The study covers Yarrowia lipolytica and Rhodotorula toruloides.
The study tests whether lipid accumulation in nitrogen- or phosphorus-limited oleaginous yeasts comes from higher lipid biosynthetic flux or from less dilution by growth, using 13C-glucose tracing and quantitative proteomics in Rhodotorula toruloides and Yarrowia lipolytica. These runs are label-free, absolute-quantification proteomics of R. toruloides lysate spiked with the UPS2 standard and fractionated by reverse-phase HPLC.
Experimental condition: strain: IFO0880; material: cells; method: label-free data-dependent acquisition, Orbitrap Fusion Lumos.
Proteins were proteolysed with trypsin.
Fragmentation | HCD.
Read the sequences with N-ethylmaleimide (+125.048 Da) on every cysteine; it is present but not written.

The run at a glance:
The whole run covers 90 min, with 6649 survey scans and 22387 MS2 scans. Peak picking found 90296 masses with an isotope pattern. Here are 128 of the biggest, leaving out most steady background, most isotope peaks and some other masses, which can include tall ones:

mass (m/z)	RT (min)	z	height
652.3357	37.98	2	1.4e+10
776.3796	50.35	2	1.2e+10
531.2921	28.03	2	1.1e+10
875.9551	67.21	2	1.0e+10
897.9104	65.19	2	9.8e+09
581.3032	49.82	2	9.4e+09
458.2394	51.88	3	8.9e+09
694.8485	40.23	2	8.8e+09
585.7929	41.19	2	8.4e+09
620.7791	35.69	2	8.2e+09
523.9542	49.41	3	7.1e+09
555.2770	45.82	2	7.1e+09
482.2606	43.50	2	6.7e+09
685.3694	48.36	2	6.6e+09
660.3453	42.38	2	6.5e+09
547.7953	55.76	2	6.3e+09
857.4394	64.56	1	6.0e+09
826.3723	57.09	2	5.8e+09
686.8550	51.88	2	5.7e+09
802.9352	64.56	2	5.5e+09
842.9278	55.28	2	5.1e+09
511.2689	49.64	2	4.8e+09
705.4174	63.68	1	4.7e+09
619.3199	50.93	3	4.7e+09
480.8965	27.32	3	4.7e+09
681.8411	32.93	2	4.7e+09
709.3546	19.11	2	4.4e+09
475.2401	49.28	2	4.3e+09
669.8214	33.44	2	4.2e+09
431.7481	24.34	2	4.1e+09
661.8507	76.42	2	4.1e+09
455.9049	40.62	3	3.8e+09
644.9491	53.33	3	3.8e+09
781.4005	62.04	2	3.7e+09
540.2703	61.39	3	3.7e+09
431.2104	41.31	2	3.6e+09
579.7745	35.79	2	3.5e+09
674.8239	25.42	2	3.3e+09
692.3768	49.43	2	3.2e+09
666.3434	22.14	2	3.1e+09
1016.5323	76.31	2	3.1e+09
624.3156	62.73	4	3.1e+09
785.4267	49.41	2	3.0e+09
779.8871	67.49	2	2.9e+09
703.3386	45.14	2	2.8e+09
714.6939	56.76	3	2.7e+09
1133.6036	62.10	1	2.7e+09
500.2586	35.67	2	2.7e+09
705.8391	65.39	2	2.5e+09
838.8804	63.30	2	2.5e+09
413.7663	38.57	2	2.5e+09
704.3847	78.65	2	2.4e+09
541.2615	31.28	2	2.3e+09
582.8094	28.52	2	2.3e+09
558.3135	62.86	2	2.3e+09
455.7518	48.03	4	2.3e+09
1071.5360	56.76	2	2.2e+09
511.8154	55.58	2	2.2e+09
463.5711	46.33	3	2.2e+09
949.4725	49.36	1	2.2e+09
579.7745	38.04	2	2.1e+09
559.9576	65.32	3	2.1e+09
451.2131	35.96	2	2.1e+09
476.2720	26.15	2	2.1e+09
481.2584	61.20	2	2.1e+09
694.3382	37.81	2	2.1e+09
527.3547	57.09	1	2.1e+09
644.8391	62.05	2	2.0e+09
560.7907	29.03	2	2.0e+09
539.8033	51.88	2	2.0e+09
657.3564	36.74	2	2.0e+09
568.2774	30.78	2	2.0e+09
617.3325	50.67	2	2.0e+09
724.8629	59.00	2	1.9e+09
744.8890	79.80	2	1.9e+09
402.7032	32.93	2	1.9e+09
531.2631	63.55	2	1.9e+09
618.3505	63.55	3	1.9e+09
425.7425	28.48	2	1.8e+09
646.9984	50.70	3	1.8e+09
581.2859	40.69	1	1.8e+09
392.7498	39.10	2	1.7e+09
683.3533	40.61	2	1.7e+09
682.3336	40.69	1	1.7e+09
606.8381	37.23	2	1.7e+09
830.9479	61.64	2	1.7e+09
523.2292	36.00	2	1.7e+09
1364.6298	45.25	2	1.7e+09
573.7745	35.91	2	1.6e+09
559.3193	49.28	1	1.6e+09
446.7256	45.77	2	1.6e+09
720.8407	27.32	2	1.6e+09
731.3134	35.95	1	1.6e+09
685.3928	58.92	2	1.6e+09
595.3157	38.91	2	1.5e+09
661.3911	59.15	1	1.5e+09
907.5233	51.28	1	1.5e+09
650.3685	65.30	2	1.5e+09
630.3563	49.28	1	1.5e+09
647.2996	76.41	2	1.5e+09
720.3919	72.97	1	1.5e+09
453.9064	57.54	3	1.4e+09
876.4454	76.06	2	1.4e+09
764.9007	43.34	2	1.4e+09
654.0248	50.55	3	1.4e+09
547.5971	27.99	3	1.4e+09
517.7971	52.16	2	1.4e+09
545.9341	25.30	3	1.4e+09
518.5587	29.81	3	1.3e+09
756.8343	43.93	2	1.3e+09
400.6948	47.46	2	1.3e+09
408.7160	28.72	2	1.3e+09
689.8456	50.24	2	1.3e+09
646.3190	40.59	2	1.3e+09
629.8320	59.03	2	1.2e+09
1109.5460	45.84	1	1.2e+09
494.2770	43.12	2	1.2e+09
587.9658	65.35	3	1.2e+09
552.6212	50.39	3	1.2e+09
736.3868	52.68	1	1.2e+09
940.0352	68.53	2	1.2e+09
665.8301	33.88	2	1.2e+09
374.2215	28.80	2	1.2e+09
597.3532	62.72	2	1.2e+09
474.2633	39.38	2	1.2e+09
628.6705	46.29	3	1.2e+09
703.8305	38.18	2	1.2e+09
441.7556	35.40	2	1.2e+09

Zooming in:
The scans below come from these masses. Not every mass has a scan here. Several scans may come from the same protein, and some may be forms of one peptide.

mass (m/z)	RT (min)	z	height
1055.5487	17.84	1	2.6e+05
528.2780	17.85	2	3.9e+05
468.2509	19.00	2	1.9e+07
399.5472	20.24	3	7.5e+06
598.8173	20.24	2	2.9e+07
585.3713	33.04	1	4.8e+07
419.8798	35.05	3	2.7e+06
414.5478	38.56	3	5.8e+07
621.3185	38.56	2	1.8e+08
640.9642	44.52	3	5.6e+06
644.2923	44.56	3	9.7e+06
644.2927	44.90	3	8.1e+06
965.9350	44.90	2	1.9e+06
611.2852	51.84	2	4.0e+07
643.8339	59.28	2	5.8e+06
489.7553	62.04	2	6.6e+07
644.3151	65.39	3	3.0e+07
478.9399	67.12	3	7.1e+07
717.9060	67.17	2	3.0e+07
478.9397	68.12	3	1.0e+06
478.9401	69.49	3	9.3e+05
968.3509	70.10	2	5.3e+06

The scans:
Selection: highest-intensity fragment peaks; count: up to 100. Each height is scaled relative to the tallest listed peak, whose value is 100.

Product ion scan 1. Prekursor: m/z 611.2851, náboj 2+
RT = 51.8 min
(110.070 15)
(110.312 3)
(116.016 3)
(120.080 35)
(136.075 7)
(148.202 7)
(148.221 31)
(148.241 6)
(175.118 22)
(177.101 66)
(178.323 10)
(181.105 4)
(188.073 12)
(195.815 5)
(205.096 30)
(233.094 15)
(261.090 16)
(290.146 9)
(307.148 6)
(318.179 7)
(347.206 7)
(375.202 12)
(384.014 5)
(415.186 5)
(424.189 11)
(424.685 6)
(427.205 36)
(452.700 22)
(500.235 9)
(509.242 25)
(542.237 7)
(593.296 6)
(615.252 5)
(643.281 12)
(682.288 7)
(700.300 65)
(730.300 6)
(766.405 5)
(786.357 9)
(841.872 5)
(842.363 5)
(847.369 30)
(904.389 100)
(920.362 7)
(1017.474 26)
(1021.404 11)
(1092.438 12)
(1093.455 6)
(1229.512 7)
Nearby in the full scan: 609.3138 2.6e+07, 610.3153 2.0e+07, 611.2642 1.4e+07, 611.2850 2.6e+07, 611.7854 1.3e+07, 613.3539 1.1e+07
Potential peptides:
1. GFLGFGTDHDR, probability 99%
Annotated peaks:
H immonium 110.070
F immonium 120.080
y1 175.118
a2 177.101
b2 205.096
y2 290.146
b3 318.179
a4 347.206
b4 375.202
y7-H2O++ 415.186
y7++ 424.189
y3 427.205
y8++ 452.700
y9-H2O++ 500.235
y9++ 509.242
y4 542.237
y5 643.281
y6-H2O 682.288
y6 700.300
y7 847.369
y8 904.389
y9 1017.474

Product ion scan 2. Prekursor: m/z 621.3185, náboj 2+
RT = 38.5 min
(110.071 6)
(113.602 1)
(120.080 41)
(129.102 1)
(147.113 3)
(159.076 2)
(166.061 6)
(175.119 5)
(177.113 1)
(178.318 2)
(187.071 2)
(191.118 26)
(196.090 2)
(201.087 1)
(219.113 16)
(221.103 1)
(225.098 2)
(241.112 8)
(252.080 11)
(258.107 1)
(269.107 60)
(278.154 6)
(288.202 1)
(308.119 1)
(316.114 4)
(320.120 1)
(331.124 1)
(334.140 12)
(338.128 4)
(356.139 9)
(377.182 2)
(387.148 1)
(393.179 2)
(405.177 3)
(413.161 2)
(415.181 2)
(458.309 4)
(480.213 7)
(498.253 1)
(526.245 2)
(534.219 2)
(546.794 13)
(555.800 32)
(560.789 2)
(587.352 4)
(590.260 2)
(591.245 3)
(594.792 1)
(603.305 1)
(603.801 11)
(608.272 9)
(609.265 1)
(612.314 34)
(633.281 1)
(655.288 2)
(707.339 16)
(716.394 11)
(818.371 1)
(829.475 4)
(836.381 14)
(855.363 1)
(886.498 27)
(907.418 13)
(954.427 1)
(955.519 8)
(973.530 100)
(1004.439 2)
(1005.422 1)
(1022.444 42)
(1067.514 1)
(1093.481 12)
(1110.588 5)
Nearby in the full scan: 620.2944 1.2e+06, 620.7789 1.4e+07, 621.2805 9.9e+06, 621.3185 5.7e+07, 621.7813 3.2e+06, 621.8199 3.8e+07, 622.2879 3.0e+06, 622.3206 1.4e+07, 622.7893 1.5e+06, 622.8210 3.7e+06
Potential peptides:
1. MHSGIEEAVIR, probability 99%
Annotated peaks:
H immonium 110.071
y1 175.119
internal EA 201.087
internal HS 225.098
a2 241.112
b2 269.107
y2 288.202
b3-H2O 338.128
b3 356.139
b4 413.161
y4 458.309
a5 498.253
b5 526.245
y10-H2O++ 546.794
y10++ 555.800
y5 587.352
precursor-H2O++ 612.314
b6 655.288
y6 716.394
y7 829.475
b8 855.363
y8 886.498
b9 954.427
y9-H2O 955.519
y9 973.530
b10 1067.514
y10 1110.588
Another precursor seems to contribute: FADAEVQSDMK/2 at m/z 620.78, with y1 147.113, b2 219.113, y2 278.154, b3 334.140, y3 393.179, b4 405.177, y4 480.213, b5 534.219, y5 608.272, y6 707.339, y7 836.381, y8 907.418, y9 1022.444, y10 1093.481

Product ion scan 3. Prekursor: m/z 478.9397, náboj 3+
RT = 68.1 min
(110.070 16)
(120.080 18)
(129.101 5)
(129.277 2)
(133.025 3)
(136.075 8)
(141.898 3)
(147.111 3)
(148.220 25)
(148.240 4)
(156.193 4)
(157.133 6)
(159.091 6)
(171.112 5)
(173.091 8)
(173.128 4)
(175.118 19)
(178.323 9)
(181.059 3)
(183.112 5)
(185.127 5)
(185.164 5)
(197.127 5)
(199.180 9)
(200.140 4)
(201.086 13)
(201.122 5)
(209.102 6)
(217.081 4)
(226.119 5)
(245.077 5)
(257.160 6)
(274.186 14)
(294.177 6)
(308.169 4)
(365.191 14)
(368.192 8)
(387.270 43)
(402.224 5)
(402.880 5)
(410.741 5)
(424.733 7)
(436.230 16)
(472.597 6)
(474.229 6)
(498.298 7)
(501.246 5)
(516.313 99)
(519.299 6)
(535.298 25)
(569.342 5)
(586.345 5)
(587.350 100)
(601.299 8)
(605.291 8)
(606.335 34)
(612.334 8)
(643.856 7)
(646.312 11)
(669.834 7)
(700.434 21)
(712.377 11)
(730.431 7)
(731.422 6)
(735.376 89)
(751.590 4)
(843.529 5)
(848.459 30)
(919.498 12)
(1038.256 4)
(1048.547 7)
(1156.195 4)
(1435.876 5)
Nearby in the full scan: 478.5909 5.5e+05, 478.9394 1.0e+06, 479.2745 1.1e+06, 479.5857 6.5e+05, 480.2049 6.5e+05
Potential peptides:
1. NIHAVAELAEIVR, probability 99%
Annotated peaks:
H immonium 110.070
internal LA-CO 157.133
internal AV 171.112
internal AE-CO 173.091
y1 175.118
internal LA 185.127
a2 200.140
internal AE 201.086
internal HA 209.102
y2-NH3 257.160
y2 274.186
y5++ 294.177
internal HAV 308.169
b3 365.191
b7++ 368.192
y3 387.270
b8++ 424.733
b4 436.230
y4-H2O 498.298
y4 516.313
b5 535.298
y5-H2O 569.342
y5 587.350
b6 606.335
y6 700.434
b7 735.376
b8 848.459
b9 919.498
b10 1048.547

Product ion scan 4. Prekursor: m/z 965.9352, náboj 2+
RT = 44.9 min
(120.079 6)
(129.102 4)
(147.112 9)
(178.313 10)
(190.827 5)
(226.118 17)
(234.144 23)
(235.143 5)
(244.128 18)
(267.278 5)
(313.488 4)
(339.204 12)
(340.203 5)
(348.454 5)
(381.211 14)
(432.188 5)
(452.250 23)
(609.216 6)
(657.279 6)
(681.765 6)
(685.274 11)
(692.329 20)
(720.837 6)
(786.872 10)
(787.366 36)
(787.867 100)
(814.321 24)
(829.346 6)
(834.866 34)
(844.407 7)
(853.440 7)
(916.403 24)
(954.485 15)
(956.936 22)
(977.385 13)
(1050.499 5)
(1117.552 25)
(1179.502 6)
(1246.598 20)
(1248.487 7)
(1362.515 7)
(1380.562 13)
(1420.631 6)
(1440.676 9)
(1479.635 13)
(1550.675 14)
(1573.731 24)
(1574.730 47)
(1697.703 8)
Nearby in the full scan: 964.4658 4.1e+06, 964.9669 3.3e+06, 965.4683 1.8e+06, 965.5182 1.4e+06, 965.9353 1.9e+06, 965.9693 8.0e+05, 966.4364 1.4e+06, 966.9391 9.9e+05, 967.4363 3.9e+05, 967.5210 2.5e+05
Potential peptides:
1. VYCGHEYTTSNVAFSK, probability 99%
Annotated peaks:
F immonium 120.079
y1-H2O 129.102
y1 147.112
y2 234.144
a2 235.143
y3 381.211
y4 452.250
a5 657.279
b11-H2O++ 681.765
b5 685.274
y12++ 692.329
y13++ 720.837
b6 814.321
y14++ 834.866
y8 853.440
y15++ 916.403
y9 954.485
precursor-H2O++ 956.936
b7 977.385
y10 1117.552
y11 1246.598
b10-H2O 1248.487
b11 1380.562
y13 1440.676
b12 1479.635
b13 1550.675
b14 1697.703

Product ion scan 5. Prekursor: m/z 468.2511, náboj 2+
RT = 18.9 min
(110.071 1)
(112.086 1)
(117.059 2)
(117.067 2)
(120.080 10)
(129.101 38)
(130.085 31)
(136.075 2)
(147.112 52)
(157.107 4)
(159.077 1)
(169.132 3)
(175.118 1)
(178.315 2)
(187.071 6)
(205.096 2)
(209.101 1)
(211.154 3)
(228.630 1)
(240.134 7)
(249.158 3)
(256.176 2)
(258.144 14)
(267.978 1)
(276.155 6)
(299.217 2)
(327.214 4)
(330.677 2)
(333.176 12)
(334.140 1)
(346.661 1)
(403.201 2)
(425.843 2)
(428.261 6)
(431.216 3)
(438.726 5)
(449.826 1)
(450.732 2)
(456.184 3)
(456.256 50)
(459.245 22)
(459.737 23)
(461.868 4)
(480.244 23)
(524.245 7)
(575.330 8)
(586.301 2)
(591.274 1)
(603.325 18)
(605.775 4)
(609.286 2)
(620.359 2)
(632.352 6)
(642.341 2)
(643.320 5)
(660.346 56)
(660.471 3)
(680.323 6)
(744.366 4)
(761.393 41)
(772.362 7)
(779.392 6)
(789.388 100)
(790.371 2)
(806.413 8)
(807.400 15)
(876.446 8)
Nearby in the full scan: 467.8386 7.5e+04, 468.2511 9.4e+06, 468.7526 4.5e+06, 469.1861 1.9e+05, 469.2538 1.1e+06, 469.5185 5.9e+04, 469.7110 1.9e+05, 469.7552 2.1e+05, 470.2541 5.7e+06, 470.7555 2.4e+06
Potential peptides:
1. RVAEFGEK, probability 99%
Annotated peaks:
R-NH3 immonium 112.086
F immonium 120.080
y1-H2O 129.101
y1-NH3 130.085
y1 147.112
internal GE-CO 159.077
internal GE 187.071
internal FG 205.096
b4++ 228.630
b2 256.176
y2-H2O 258.144
y2 276.155
a3 299.217
b3 327.214
b6++ 330.677
y3 333.176
internal EFG 334.140
a4 428.261
b4 456.256
precursor-H2O++ 459.245
precursor-NH3++ 459.737
y4 480.244
a5 575.330
b5-NH3 586.301
y5-H2O 591.274
b5 603.325
y5 609.286
a6 632.352
b6-H2O 642.341
b6-NH3 643.320
b6 660.346
y6 680.323
a7 761.393
b7-NH3 772.362
y7 779.392
b7 789.388

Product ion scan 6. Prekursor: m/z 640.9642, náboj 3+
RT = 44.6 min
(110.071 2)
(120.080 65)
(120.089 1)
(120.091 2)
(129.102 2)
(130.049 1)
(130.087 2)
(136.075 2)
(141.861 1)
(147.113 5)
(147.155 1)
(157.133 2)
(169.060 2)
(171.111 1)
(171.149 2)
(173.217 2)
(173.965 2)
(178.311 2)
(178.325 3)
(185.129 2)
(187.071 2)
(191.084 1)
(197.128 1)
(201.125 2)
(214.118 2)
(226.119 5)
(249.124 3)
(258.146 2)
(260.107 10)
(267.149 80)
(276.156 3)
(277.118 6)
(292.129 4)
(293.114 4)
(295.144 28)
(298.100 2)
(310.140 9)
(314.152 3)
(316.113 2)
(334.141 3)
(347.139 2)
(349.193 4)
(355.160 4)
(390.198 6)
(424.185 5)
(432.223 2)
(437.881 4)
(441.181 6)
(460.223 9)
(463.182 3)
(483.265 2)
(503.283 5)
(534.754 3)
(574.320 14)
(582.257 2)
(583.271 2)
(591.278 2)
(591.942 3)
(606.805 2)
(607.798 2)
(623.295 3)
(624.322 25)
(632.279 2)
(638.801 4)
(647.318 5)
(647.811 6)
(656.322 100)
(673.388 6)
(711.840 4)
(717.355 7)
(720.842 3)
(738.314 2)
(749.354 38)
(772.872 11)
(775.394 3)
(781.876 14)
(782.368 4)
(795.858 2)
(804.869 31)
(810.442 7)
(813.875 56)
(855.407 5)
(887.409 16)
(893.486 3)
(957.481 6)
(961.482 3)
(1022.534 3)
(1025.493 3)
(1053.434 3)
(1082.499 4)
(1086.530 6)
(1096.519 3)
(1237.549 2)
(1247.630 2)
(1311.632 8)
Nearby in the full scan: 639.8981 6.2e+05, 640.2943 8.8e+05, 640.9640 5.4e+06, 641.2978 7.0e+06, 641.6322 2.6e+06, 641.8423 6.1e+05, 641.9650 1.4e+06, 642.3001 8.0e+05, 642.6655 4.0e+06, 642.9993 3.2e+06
Potential peptides:
1. FFEGEPQEM[Oxidation]HVALNEK, probability 99%
Annotated peaks:
H immonium 110.071
F immonium 120.080
y1-H2O 129.102
y1-NH3 130.087
y1 147.113
internal AL-CO 157.133
internal EG-H2O 169.060
internal VA 171.111
internal AL 185.129
internal EG 187.071
internal PQ 226.119
internal FE-CO 249.124
y2-H2O 258.146
a2 267.149
y2 276.156
internal FE 277.118
b2 295.144
internal EGE 316.113
internal FEG 334.141
internal EPQ 355.160
y3 390.198
b3 424.185
internal FEGE 463.182
y4 503.283
y5 574.320
y15+++ 591.942
y10++ 607.798
y11-CH4SO++ 624.322
y11-H2O++ 647.318
y11-NH3++ 647.811
y11++ 656.322
y6 673.388
y12-H2O++ 711.840
y13-CH4SO++ 717.355
y12++ 720.842
y13++ 749.354
y14-CH4SO++ 781.876
y14-H2O++ 804.869
y7 810.442
y14++ 813.875
y15-CH4SO++ 855.407
y15++ 887.409
y8-CH4SO 893.486
y8 957.481
y9 1086.530
y11-CH4SO 1247.630
y11 1311.632

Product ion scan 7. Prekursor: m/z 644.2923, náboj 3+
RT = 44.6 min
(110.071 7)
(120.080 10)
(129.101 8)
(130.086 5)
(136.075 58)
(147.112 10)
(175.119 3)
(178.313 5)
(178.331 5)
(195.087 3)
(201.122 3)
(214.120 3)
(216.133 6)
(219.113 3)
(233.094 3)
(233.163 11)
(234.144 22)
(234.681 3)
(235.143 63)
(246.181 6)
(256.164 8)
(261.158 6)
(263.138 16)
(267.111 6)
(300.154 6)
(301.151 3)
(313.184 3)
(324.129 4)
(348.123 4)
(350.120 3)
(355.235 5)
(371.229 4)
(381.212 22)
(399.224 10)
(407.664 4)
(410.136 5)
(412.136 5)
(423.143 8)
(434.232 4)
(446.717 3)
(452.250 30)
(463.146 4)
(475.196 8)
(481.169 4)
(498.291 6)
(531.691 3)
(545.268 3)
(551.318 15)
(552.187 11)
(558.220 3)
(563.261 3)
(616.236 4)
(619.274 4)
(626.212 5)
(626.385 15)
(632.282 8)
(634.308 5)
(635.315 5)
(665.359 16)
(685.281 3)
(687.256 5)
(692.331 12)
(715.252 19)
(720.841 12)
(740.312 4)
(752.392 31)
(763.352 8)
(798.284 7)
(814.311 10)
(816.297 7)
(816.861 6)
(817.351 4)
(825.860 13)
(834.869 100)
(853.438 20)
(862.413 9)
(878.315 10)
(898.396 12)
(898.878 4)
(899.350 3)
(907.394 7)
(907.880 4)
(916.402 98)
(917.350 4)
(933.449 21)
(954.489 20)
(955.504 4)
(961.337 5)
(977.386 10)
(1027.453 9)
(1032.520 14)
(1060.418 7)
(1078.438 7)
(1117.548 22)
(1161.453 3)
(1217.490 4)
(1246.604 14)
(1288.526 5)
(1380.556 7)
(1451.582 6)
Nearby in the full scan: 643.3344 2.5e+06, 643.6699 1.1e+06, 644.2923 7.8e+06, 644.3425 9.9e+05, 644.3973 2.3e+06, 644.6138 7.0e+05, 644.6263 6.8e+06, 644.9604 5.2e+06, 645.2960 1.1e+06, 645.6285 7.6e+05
The same neutral mass as scan 4, at another charge and at about the same time. The peaks in common include scan 4's y8, y9, y10, y11, y12++, y13++, y14++ and y15++.
Potential peptides:
1. VYCGHEYTTSNVAFSK, probability 99%
Annotated peaks:
H immonium 110.071
F immonium 120.080
y1-H2O 129.101
y1-NH3 130.086
Y immonium 136.075
y1 147.112
internal GH 195.087
internal NV 214.120
y2-H2O 216.133
internal AF 219.113
y2 234.144
a2 235.143
b2 263.138
internal HE 267.111
internal SNV 301.151
internal GHE 324.129
y3 381.212
b6++ 407.664
internal CGH 423.143
y4 452.250
y5 551.318
internal CGHE 552.187
y6 665.359
b5 685.281
y12++ 692.331
y13++ 720.841
b12++ 740.312
y7 752.392
b6 814.311
y14-H2O++ 825.860
y14++ 834.869
y8 853.438
y15-H2O++ 907.394
y15-NH3++ 907.880
y15++ 916.402
y9 954.489
b7 977.386
b8-H2O 1060.418
b8 1078.438
y10 1117.548
b9-H2O 1161.453
y11 1246.604
b11 1380.556

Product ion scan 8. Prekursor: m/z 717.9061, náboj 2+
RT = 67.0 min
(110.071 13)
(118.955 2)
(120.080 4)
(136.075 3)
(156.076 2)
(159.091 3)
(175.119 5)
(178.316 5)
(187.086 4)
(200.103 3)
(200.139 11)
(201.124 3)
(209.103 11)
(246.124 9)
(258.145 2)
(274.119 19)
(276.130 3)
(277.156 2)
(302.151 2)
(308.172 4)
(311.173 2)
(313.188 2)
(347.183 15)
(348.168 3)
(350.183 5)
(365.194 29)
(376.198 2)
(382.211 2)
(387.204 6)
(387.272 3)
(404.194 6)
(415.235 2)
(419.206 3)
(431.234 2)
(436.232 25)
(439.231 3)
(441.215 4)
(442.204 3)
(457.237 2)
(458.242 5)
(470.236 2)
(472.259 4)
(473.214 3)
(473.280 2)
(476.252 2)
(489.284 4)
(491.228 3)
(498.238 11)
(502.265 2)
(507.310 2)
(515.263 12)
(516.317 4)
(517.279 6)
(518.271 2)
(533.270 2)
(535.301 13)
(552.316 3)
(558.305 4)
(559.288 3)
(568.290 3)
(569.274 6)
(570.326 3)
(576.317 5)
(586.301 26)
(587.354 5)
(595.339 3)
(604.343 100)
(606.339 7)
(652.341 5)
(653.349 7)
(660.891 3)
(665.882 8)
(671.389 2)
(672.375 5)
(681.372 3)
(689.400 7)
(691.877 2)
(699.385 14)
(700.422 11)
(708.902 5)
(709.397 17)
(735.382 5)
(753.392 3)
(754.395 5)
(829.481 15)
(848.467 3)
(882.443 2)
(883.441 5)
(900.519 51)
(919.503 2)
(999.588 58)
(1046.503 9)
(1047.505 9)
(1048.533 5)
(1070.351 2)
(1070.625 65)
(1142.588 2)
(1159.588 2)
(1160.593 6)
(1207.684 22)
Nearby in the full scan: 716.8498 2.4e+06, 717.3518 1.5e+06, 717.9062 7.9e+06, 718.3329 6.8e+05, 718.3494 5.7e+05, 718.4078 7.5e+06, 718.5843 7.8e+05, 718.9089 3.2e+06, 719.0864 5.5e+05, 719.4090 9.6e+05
Same neutral mass as scan 3, at another charge. Shared peaks include scan 3's b6, b7, b8, b9, y1, y3, y4 and y5.
Potential peptides:
1. NIHAVAELAEIVR, probability 99%
Annotated peaks:
H immonium 110.071
y1 175.119
a2 200.139
internal HA 209.103
internal HAV 308.172
b3-H2O 347.183
b3-NH3 348.168
b3 365.194
y3 387.272
b4-NH3 419.206
b4 436.232
y4 516.317
b5-NH3 518.271
b5 535.301
y5-NH3 570.326
y5 587.354
y11-H2O++ 595.339
y11++ 604.343
b6 606.339
y12++ 660.891
precursor-H2O++ 708.902
precursor-NH3++ 709.397
b7 735.382
y7 829.481
b8 848.467
y8 900.519
b9 919.503
y9 999.588
y10 1070.625
y11 1207.684

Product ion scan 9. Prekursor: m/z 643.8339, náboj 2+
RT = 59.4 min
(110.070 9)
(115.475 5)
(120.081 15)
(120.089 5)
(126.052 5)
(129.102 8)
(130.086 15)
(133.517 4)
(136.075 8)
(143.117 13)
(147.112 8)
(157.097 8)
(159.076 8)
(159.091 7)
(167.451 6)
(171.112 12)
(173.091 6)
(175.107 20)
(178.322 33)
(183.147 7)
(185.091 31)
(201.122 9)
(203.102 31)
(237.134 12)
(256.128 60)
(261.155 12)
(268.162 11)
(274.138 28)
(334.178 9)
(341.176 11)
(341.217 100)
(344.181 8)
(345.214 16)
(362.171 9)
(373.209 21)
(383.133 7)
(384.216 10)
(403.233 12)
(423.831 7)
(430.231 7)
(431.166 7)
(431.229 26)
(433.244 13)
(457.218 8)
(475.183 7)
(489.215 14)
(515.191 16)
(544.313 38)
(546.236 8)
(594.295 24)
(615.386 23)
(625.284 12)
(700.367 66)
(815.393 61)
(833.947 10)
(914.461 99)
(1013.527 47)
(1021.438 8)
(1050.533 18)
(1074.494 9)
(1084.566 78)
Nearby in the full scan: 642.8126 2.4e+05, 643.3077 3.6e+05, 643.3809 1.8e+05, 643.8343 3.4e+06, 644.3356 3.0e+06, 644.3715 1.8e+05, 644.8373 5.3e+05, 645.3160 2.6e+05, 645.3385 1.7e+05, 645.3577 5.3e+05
Potential peptides:
1. TTAVVDPFDPPK, probability 99%
Annotated peaks:
F immonium 120.081
y1-H2O 129.102
y1-NH3 130.086
internal AV-CO 143.117
y1 147.112
internal AV 171.112
internal TA 173.091
a2 175.107
b2-H2O 185.091
b2 203.102
b3-H2O 256.128
b3 274.138
y3 341.217
a4 345.214
b4 373.209
internal DPFD 475.183
y6 700.367
y7 815.393
y8 914.461
y9 1013.527
y10 1084.566

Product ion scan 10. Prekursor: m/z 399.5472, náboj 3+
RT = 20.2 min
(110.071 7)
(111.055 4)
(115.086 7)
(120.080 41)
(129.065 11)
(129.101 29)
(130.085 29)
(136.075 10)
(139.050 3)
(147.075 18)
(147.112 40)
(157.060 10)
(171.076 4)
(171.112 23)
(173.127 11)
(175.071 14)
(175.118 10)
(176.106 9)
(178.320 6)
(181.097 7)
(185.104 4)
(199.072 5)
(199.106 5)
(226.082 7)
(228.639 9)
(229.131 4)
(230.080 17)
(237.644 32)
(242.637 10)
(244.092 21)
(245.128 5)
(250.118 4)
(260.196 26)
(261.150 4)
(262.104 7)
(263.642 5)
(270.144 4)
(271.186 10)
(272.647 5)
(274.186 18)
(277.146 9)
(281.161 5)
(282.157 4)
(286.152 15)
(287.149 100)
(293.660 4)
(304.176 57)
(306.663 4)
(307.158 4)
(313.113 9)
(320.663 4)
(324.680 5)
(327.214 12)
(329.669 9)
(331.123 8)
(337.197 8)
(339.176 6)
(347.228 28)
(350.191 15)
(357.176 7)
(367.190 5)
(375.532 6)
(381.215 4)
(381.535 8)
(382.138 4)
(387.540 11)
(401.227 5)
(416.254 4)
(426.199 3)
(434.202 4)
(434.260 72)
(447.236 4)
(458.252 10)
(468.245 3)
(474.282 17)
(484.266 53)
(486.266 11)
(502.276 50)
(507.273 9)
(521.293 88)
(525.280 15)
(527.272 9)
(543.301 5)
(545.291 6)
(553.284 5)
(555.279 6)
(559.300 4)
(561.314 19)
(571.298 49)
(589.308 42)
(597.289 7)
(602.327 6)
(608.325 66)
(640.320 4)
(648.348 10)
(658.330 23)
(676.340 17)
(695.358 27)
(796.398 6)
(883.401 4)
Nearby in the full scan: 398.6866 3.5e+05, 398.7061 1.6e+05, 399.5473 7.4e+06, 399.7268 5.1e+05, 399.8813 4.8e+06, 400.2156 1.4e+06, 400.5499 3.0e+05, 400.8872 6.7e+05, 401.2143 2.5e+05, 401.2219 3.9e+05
Potential peptides:
1. FRPTSSSSSLK, probability 99%
Annotated peaks:
F immonium 120.080
y1-H2O 129.101
y1-NH3 130.085
internal SS-CO 147.075
y1 147.112
internal SS-H2O 157.060
internal PT-CO 171.112
internal SS 175.071
internal PT-H2O 181.097
internal PT 199.106
b4-H2O++ 242.637
internal SSS-H2O 244.092
y2 260.196
y5++ 261.150
internal SSS 262.104
b5-H2O++ 286.152
b2-NH3 287.149
b2 304.176
b6-H2O++ 329.669
y7-H2O++ 339.176
y3 347.228
b3 401.227
y4-H2O 416.254
y4 434.260
y9++ 447.236
a4 474.282
b4-H2O 484.266
b4 502.276
y5 521.293
y10++ 525.280
a5 561.314
b5-H2O 571.298
b5 589.308
y6 608.325
a6 648.348
b6-H2O 658.330
b6 676.340
y7 695.358
y8 796.398

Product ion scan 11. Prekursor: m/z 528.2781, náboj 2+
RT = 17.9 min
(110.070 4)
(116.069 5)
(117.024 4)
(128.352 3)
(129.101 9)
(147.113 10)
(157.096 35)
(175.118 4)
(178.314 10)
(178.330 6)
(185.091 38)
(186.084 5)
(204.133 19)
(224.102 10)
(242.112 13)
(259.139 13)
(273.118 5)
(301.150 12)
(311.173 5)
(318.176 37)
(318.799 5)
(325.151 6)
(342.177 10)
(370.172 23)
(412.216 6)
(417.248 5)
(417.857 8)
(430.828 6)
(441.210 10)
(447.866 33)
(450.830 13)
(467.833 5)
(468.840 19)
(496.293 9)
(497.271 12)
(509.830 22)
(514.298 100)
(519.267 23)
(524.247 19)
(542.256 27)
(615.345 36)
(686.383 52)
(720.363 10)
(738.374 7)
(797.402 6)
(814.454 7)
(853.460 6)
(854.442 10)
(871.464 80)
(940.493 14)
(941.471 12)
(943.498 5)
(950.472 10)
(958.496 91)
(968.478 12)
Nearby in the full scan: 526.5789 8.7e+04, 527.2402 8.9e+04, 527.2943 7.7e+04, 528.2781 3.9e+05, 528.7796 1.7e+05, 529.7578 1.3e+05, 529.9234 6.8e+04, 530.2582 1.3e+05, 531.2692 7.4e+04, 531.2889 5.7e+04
Potential peptides:
1. PSGQATPVNGK, probability 99%
Annotated peaks:
y1-H2O 129.101
y1 147.113
a2 157.096
b2 185.091
y2 204.133
b3-H2O 224.102
b3 242.112
internal SGQ 273.118
y3-NH3 301.150
internal PVN 311.173
y3 318.176
a4 342.177
b4 370.172
internal TPVN 412.216
y4 417.248
b5 441.210
y5-NH3 497.271
y5 514.298
precursor-H2O++ 519.267
b6-H2O 524.247
b6 542.256
y6 615.345
y7 686.383
b8-H2O 720.363
b8 738.374
y9-H2O 853.460
y9-NH3 854.442
y9 871.464
y10-H2O 940.493
y10-NH3 941.471
y10 958.496

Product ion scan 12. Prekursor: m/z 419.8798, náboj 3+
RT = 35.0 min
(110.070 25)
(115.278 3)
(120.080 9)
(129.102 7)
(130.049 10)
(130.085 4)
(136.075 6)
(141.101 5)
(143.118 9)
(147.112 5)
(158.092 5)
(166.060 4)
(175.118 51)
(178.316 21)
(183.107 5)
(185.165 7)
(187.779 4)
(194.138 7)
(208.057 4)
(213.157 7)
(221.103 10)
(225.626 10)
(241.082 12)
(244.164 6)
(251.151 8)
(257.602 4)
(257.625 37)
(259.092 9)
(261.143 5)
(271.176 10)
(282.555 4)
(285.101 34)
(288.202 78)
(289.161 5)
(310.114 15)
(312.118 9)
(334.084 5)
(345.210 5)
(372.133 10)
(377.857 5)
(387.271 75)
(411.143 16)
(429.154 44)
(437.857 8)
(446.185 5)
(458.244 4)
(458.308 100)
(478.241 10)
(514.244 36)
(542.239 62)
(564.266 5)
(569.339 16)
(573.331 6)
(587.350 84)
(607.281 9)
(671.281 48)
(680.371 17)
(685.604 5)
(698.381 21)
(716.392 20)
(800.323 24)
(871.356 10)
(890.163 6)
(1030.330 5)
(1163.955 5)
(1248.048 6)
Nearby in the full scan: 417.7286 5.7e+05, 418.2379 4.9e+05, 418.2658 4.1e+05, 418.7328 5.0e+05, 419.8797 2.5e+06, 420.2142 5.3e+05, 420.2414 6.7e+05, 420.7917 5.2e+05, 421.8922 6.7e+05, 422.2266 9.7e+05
Compared with scan 2, the neutral mass is about 16.00 Da heavier. Shared peaks include that scan's y1, y2, y4, y5 and y6. Shifted by that mass: scan 2's b2 to 285.101, b3 to 372.133, b4 to 429.154, b5 to 542.239, b6 to 671.281.
Potential peptides:
1. M[Oxidation]HSGIEEAVIR, probability 99%
Annotated peaks:
H immonium 110.070
y1-NH3 158.092
y1 175.118
y3++ 194.138
b2-CH4SO 221.103
internal EE-H2O 241.082
internal EE 259.092
y2-NH3 271.176
b2 285.101
y2 288.202
b3 372.133
y3 387.271
b4-H2O 411.143
b4 429.154
y4 458.308
b5-CH4SO 478.241
a5 514.244
b5 542.239
y5-H2O 569.339
y5 587.350
b6-CH4SO 607.281
b6 671.281
y6-H2O 698.381
y6 716.392
b7 800.323
b8 871.356

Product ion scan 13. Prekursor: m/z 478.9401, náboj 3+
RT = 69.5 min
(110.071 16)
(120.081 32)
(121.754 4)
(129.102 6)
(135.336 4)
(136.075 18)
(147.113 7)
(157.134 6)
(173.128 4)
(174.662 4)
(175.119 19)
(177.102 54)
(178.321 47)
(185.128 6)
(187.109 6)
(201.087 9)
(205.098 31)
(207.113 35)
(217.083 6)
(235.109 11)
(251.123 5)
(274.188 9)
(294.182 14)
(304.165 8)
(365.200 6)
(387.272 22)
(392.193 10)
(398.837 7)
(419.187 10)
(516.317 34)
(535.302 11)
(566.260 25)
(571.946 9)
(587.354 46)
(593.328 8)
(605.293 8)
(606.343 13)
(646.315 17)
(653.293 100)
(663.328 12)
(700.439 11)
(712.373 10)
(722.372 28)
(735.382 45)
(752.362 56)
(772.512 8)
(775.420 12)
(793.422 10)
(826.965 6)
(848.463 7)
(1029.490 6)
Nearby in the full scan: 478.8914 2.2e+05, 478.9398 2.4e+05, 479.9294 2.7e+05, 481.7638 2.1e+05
The same neutral mass as scan 8, in a different charge state, but 3 min later. Shared peaks include scan 8's b5, b6, b7, b8, y1, y3, y4 and y5.
Potential peptides:
1. NIHAVAELAEIVR, probability 99%
Annotated peaks:
H immonium 110.071
y1 175.119
y2 274.188
y5++ 294.182
b3 365.200
y3 387.272
y4 516.317
b5 535.302
y5 587.354
b6 606.343
y6 700.439
b7 735.382
b8 848.463

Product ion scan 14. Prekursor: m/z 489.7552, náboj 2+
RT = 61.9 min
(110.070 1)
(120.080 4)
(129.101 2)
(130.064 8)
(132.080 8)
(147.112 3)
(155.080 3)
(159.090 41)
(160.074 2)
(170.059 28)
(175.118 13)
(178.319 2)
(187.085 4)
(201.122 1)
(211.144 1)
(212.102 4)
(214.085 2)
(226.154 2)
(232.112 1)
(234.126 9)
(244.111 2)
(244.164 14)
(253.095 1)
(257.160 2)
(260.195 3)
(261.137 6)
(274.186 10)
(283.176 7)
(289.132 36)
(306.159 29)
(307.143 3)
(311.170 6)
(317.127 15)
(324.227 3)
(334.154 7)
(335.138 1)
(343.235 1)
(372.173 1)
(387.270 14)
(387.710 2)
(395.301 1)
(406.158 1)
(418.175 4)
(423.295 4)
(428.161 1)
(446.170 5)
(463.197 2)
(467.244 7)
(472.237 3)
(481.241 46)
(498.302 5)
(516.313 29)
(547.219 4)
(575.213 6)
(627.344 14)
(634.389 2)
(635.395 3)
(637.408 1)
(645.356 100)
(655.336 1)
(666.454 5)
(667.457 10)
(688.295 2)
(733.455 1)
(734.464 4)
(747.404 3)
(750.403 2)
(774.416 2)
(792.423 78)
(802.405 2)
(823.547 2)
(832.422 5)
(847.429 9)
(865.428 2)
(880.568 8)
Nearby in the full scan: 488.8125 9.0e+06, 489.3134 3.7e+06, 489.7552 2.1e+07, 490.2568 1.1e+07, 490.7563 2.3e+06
Potential peptides:
1. WFEEIVR, probability 99%
Annotated peaks:
F immonium 120.080
W immonium 159.090
y1 175.118
y2-NH3 257.160
y2 274.186
a2 306.159
b2 334.154
internal EEI 372.173
y3 387.270
y6-H2O++ 387.710
internal FEE 406.158
b3 463.197
precursor-NH3++ 481.241
y4-H2O 498.302
y4 516.313
y5-H2O 627.344
y5 645.356
y6-H2O 774.416
y6 792.423

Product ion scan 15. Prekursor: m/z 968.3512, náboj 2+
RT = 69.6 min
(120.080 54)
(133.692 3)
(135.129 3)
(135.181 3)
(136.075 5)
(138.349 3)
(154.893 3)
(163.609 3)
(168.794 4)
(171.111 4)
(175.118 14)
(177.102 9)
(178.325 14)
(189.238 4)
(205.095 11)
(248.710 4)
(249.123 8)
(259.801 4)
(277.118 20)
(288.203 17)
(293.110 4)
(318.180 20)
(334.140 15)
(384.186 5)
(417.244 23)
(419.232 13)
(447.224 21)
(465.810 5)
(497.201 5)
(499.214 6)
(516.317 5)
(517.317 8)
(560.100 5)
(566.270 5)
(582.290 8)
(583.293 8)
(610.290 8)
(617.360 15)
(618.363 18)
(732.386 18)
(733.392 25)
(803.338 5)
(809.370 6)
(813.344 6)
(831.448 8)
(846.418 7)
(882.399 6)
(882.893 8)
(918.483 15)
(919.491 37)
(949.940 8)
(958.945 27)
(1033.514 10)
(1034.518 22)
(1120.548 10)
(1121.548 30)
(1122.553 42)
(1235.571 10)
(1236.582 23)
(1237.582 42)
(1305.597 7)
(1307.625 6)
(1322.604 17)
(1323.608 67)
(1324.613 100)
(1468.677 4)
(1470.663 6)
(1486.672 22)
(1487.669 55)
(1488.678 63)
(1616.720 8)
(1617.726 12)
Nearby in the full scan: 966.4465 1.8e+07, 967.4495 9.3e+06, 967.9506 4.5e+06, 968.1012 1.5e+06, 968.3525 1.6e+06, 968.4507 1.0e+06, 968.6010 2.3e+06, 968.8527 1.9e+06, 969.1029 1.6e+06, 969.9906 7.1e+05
Potential peptides: no reliable match

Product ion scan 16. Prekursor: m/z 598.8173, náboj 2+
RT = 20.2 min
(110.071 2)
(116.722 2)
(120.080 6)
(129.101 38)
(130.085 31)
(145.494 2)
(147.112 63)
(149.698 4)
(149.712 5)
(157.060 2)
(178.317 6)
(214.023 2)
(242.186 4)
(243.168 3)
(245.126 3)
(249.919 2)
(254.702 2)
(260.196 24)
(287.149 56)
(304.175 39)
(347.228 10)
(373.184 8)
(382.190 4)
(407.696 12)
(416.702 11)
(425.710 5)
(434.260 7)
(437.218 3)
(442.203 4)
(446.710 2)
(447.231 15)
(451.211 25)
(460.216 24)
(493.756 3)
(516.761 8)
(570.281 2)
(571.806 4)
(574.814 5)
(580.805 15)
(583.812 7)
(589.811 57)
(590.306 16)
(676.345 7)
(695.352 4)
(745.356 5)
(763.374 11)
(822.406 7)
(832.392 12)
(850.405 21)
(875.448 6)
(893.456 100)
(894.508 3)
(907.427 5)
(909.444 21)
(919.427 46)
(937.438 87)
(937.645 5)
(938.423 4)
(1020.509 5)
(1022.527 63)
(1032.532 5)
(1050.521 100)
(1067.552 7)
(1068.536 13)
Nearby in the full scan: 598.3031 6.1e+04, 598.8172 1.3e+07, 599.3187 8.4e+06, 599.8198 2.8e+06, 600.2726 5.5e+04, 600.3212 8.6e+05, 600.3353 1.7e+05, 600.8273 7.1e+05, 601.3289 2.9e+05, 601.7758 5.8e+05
The same neutral mass as scan 10, in a different charge state and at about the same time. Recurring here: that scan's b2, b6, y1, y2, y3, y4, y7 and y9++.
Potential peptides:
1. FRPTSSSSSLK, probability 99%
Annotated peaks:
F immonium 120.080
y1-H2O 129.101
y1-NH3 130.085
y1 147.112
y2-H2O 242.186
y2-NH3 243.168
y2 260.196
b2-NH3 287.149
b2 304.175
y3 347.228
b7-H2O++ 373.184
b7++ 382.190
b8-H2O++ 416.702
b8++ 425.710
y4 434.260
y9++ 447.231
b9-H2O++ 460.216
b10-H2O++ 516.761
precursor-H2O++ 589.811
precursor-NH3++ 590.306
b6 676.345
y7 695.352
b7-H2O 745.356
b7 763.374
a8 822.406
b8-H2O 832.392
b8 850.405
y9-H2O 875.448
y9 893.456
a9 909.444
b9-H2O 919.427
b9 937.438
a10 1022.527
y10-NH3 1032.532
b10 1050.521

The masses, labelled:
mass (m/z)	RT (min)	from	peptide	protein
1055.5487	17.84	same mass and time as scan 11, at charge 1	PSGQATPVNGK	N(6)-L-threonylcarbamoyladenine synthase (A0A0K3CI45)
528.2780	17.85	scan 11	PSGQATPVNGK	N(6)-L-threonylcarbamoyladenine synthase (A0A0K3CI45)
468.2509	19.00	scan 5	RVAEFGEK	BY PROTMAP: gi|472587108|gb|EMS24607.1| T-complex protein 1 subunit theta [Rhodosporidium toruloides NP11] gi|647394706|emb|CDR35939.1| RHTO0S01e10594g1_1 [Rhodosporidium toruloides] (A0A0K3C6U1)
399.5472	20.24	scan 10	FRPTSSSSSLK	N(6)-L-threonylcarbamoyladenine synthase (A0A0K3CI45)
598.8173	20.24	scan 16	FRPTSSSSSLK	N(6)-L-threonylcarbamoyladenine synthase (A0A0K3CI45)
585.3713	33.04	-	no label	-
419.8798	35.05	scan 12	M[Oxidation]HSGIEEAVIR	BY PROTMAP: gi|472587108|gb|EMS24607.1| T-complex protein 1 subunit theta [Rhodosporidium toruloides NP11] gi|647394706|emb|CDR35939.1| RHTO0S01e10594g1_1 [Rhodosporidium toruloides] (A0A0K3C6U1)
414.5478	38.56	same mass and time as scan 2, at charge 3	MHSGIEEAVIR	BY PROTMAP: gi|472587108|gb|EMS24607.1| T-complex protein 1 subunit theta [Rhodosporidium toruloides NP11] gi|647394706|emb|CDR35939.1| RHTO0S01e10594g1_1 [Rhodosporidium toruloides] (A0A0K3C6U1)
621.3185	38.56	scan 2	MHSGIEEAVIR	BY PROTMAP: gi|472587108|gb|EMS24607.1| T-complex protein 1 subunit theta [Rhodosporidium toruloides NP11] gi|647394706|emb|CDR35939.1| RHTO0S01e10594g1_1 [Rhodosporidium toruloides] (A0A0K3C6U1)
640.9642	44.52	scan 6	FFEGEPQEM[Oxidation]HVALNEK	hydroxyacylglutathione hydrolase (A0A2T0ADD4)
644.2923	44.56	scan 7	VYCGHEYTTSNVAFSK	hydroxyacylglutathione hydrolase (A0A2T0ADD4)
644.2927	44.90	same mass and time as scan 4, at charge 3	VYCGHEYTTSNVAFSK	hydroxyacylglutathione hydrolase (A0A2T0ADD4)
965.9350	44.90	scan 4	VYCGHEYTTSNVAFSK	hydroxyacylglutathione hydrolase (A0A2T0ADD4)
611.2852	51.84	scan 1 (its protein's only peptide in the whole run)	GFLGFGTDHDR	J domain-containing protein (A0A2T0AEZ5) (rests on one peptide)
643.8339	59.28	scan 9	TTAVVDPFDPPK	hydroxyacylglutathione hydrolase (A0A2T0ADD4)
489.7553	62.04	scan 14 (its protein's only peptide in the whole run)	WFEEIVR	Glutamyl-tRNA(Gln) amidotransferase subunit B, mitochondrial (A0A2S9ZWT4) (rests on one peptide)
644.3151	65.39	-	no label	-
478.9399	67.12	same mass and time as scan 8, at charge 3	NIHAVAELAEIVR	BY PROTMAP: gi|472587108|gb|EMS24607.1| T-complex protein 1 subunit theta [Rhodosporidium toruloides NP11] gi|647394706|emb|CDR35939.1| RHTO0S01e10594g1_1 [Rhodosporidium toruloides] (A0A0K3C6U1)
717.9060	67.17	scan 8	NIHAVAELAEIVR	BY PROTMAP: gi|472587108|gb|EMS24607.1| T-complex protein 1 subunit theta [Rhodosporidium toruloides NP11] gi|647394706|emb|CDR35939.1| RHTO0S01e10594g1_1 [Rhodosporidium toruloides] (A0A0K3C6U1)
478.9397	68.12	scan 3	NIHAVAELAEIVR	BY PROTMAP: gi|472587108|gb|EMS24607.1| T-complex protein 1 subunit theta [Rhodosporidium toruloides NP11] gi|647394706|emb|CDR35939.1| RHTO0S01e10594g1_1 [Rhodosporidium toruloides] (A0A0K3C6U1)
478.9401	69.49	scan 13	NIHAVAELAEIVR	BY PROTMAP: gi|472587108|gb|EMS24607.1| T-complex protein 1 subunit theta [Rhodosporidium toruloides NP11] gi|647394706|emb|CDR35939.1| RHTO0S01e10594g1_1 [Rhodosporidium toruloides] (A0A0K3C6U1)
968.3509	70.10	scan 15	no label	-

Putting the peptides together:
- Scans 2, 3, 5, 8, 12 and 13: 3 peptides of BY PROTMAP: gi|472587108|gb|EMS24607.1| T-complex protein 1 subunit theta [Rhodosporidium toruloides NP11] gi|647394706|emb|CDR35939.1| RHTO0S01e10594g1_1 [Rhodosporidium toruloides] (FGENESH: predicted gene_2.419, A0A0K3C6U1). These scans cover residues 19-42 and 431-438 of its 555 residues.
- Scans 4, 6, 7 and 9: 3 peptides of hydroxyacylglutathione hydrolase (AAT19DRAFT_13041, A0A2T0ADD4). These scans cover residues 24-35, 144-159 and 169-184 of its 252 residues.
- Scans 10, 11 and 16: 2 peptides of N(6)-L-threonylcarbamoyladenine synthase (FGENESH: predicted gene_5.292, A0A0K3CI45). These scans cover residues 256-266 and 269-279 of its 448 residues.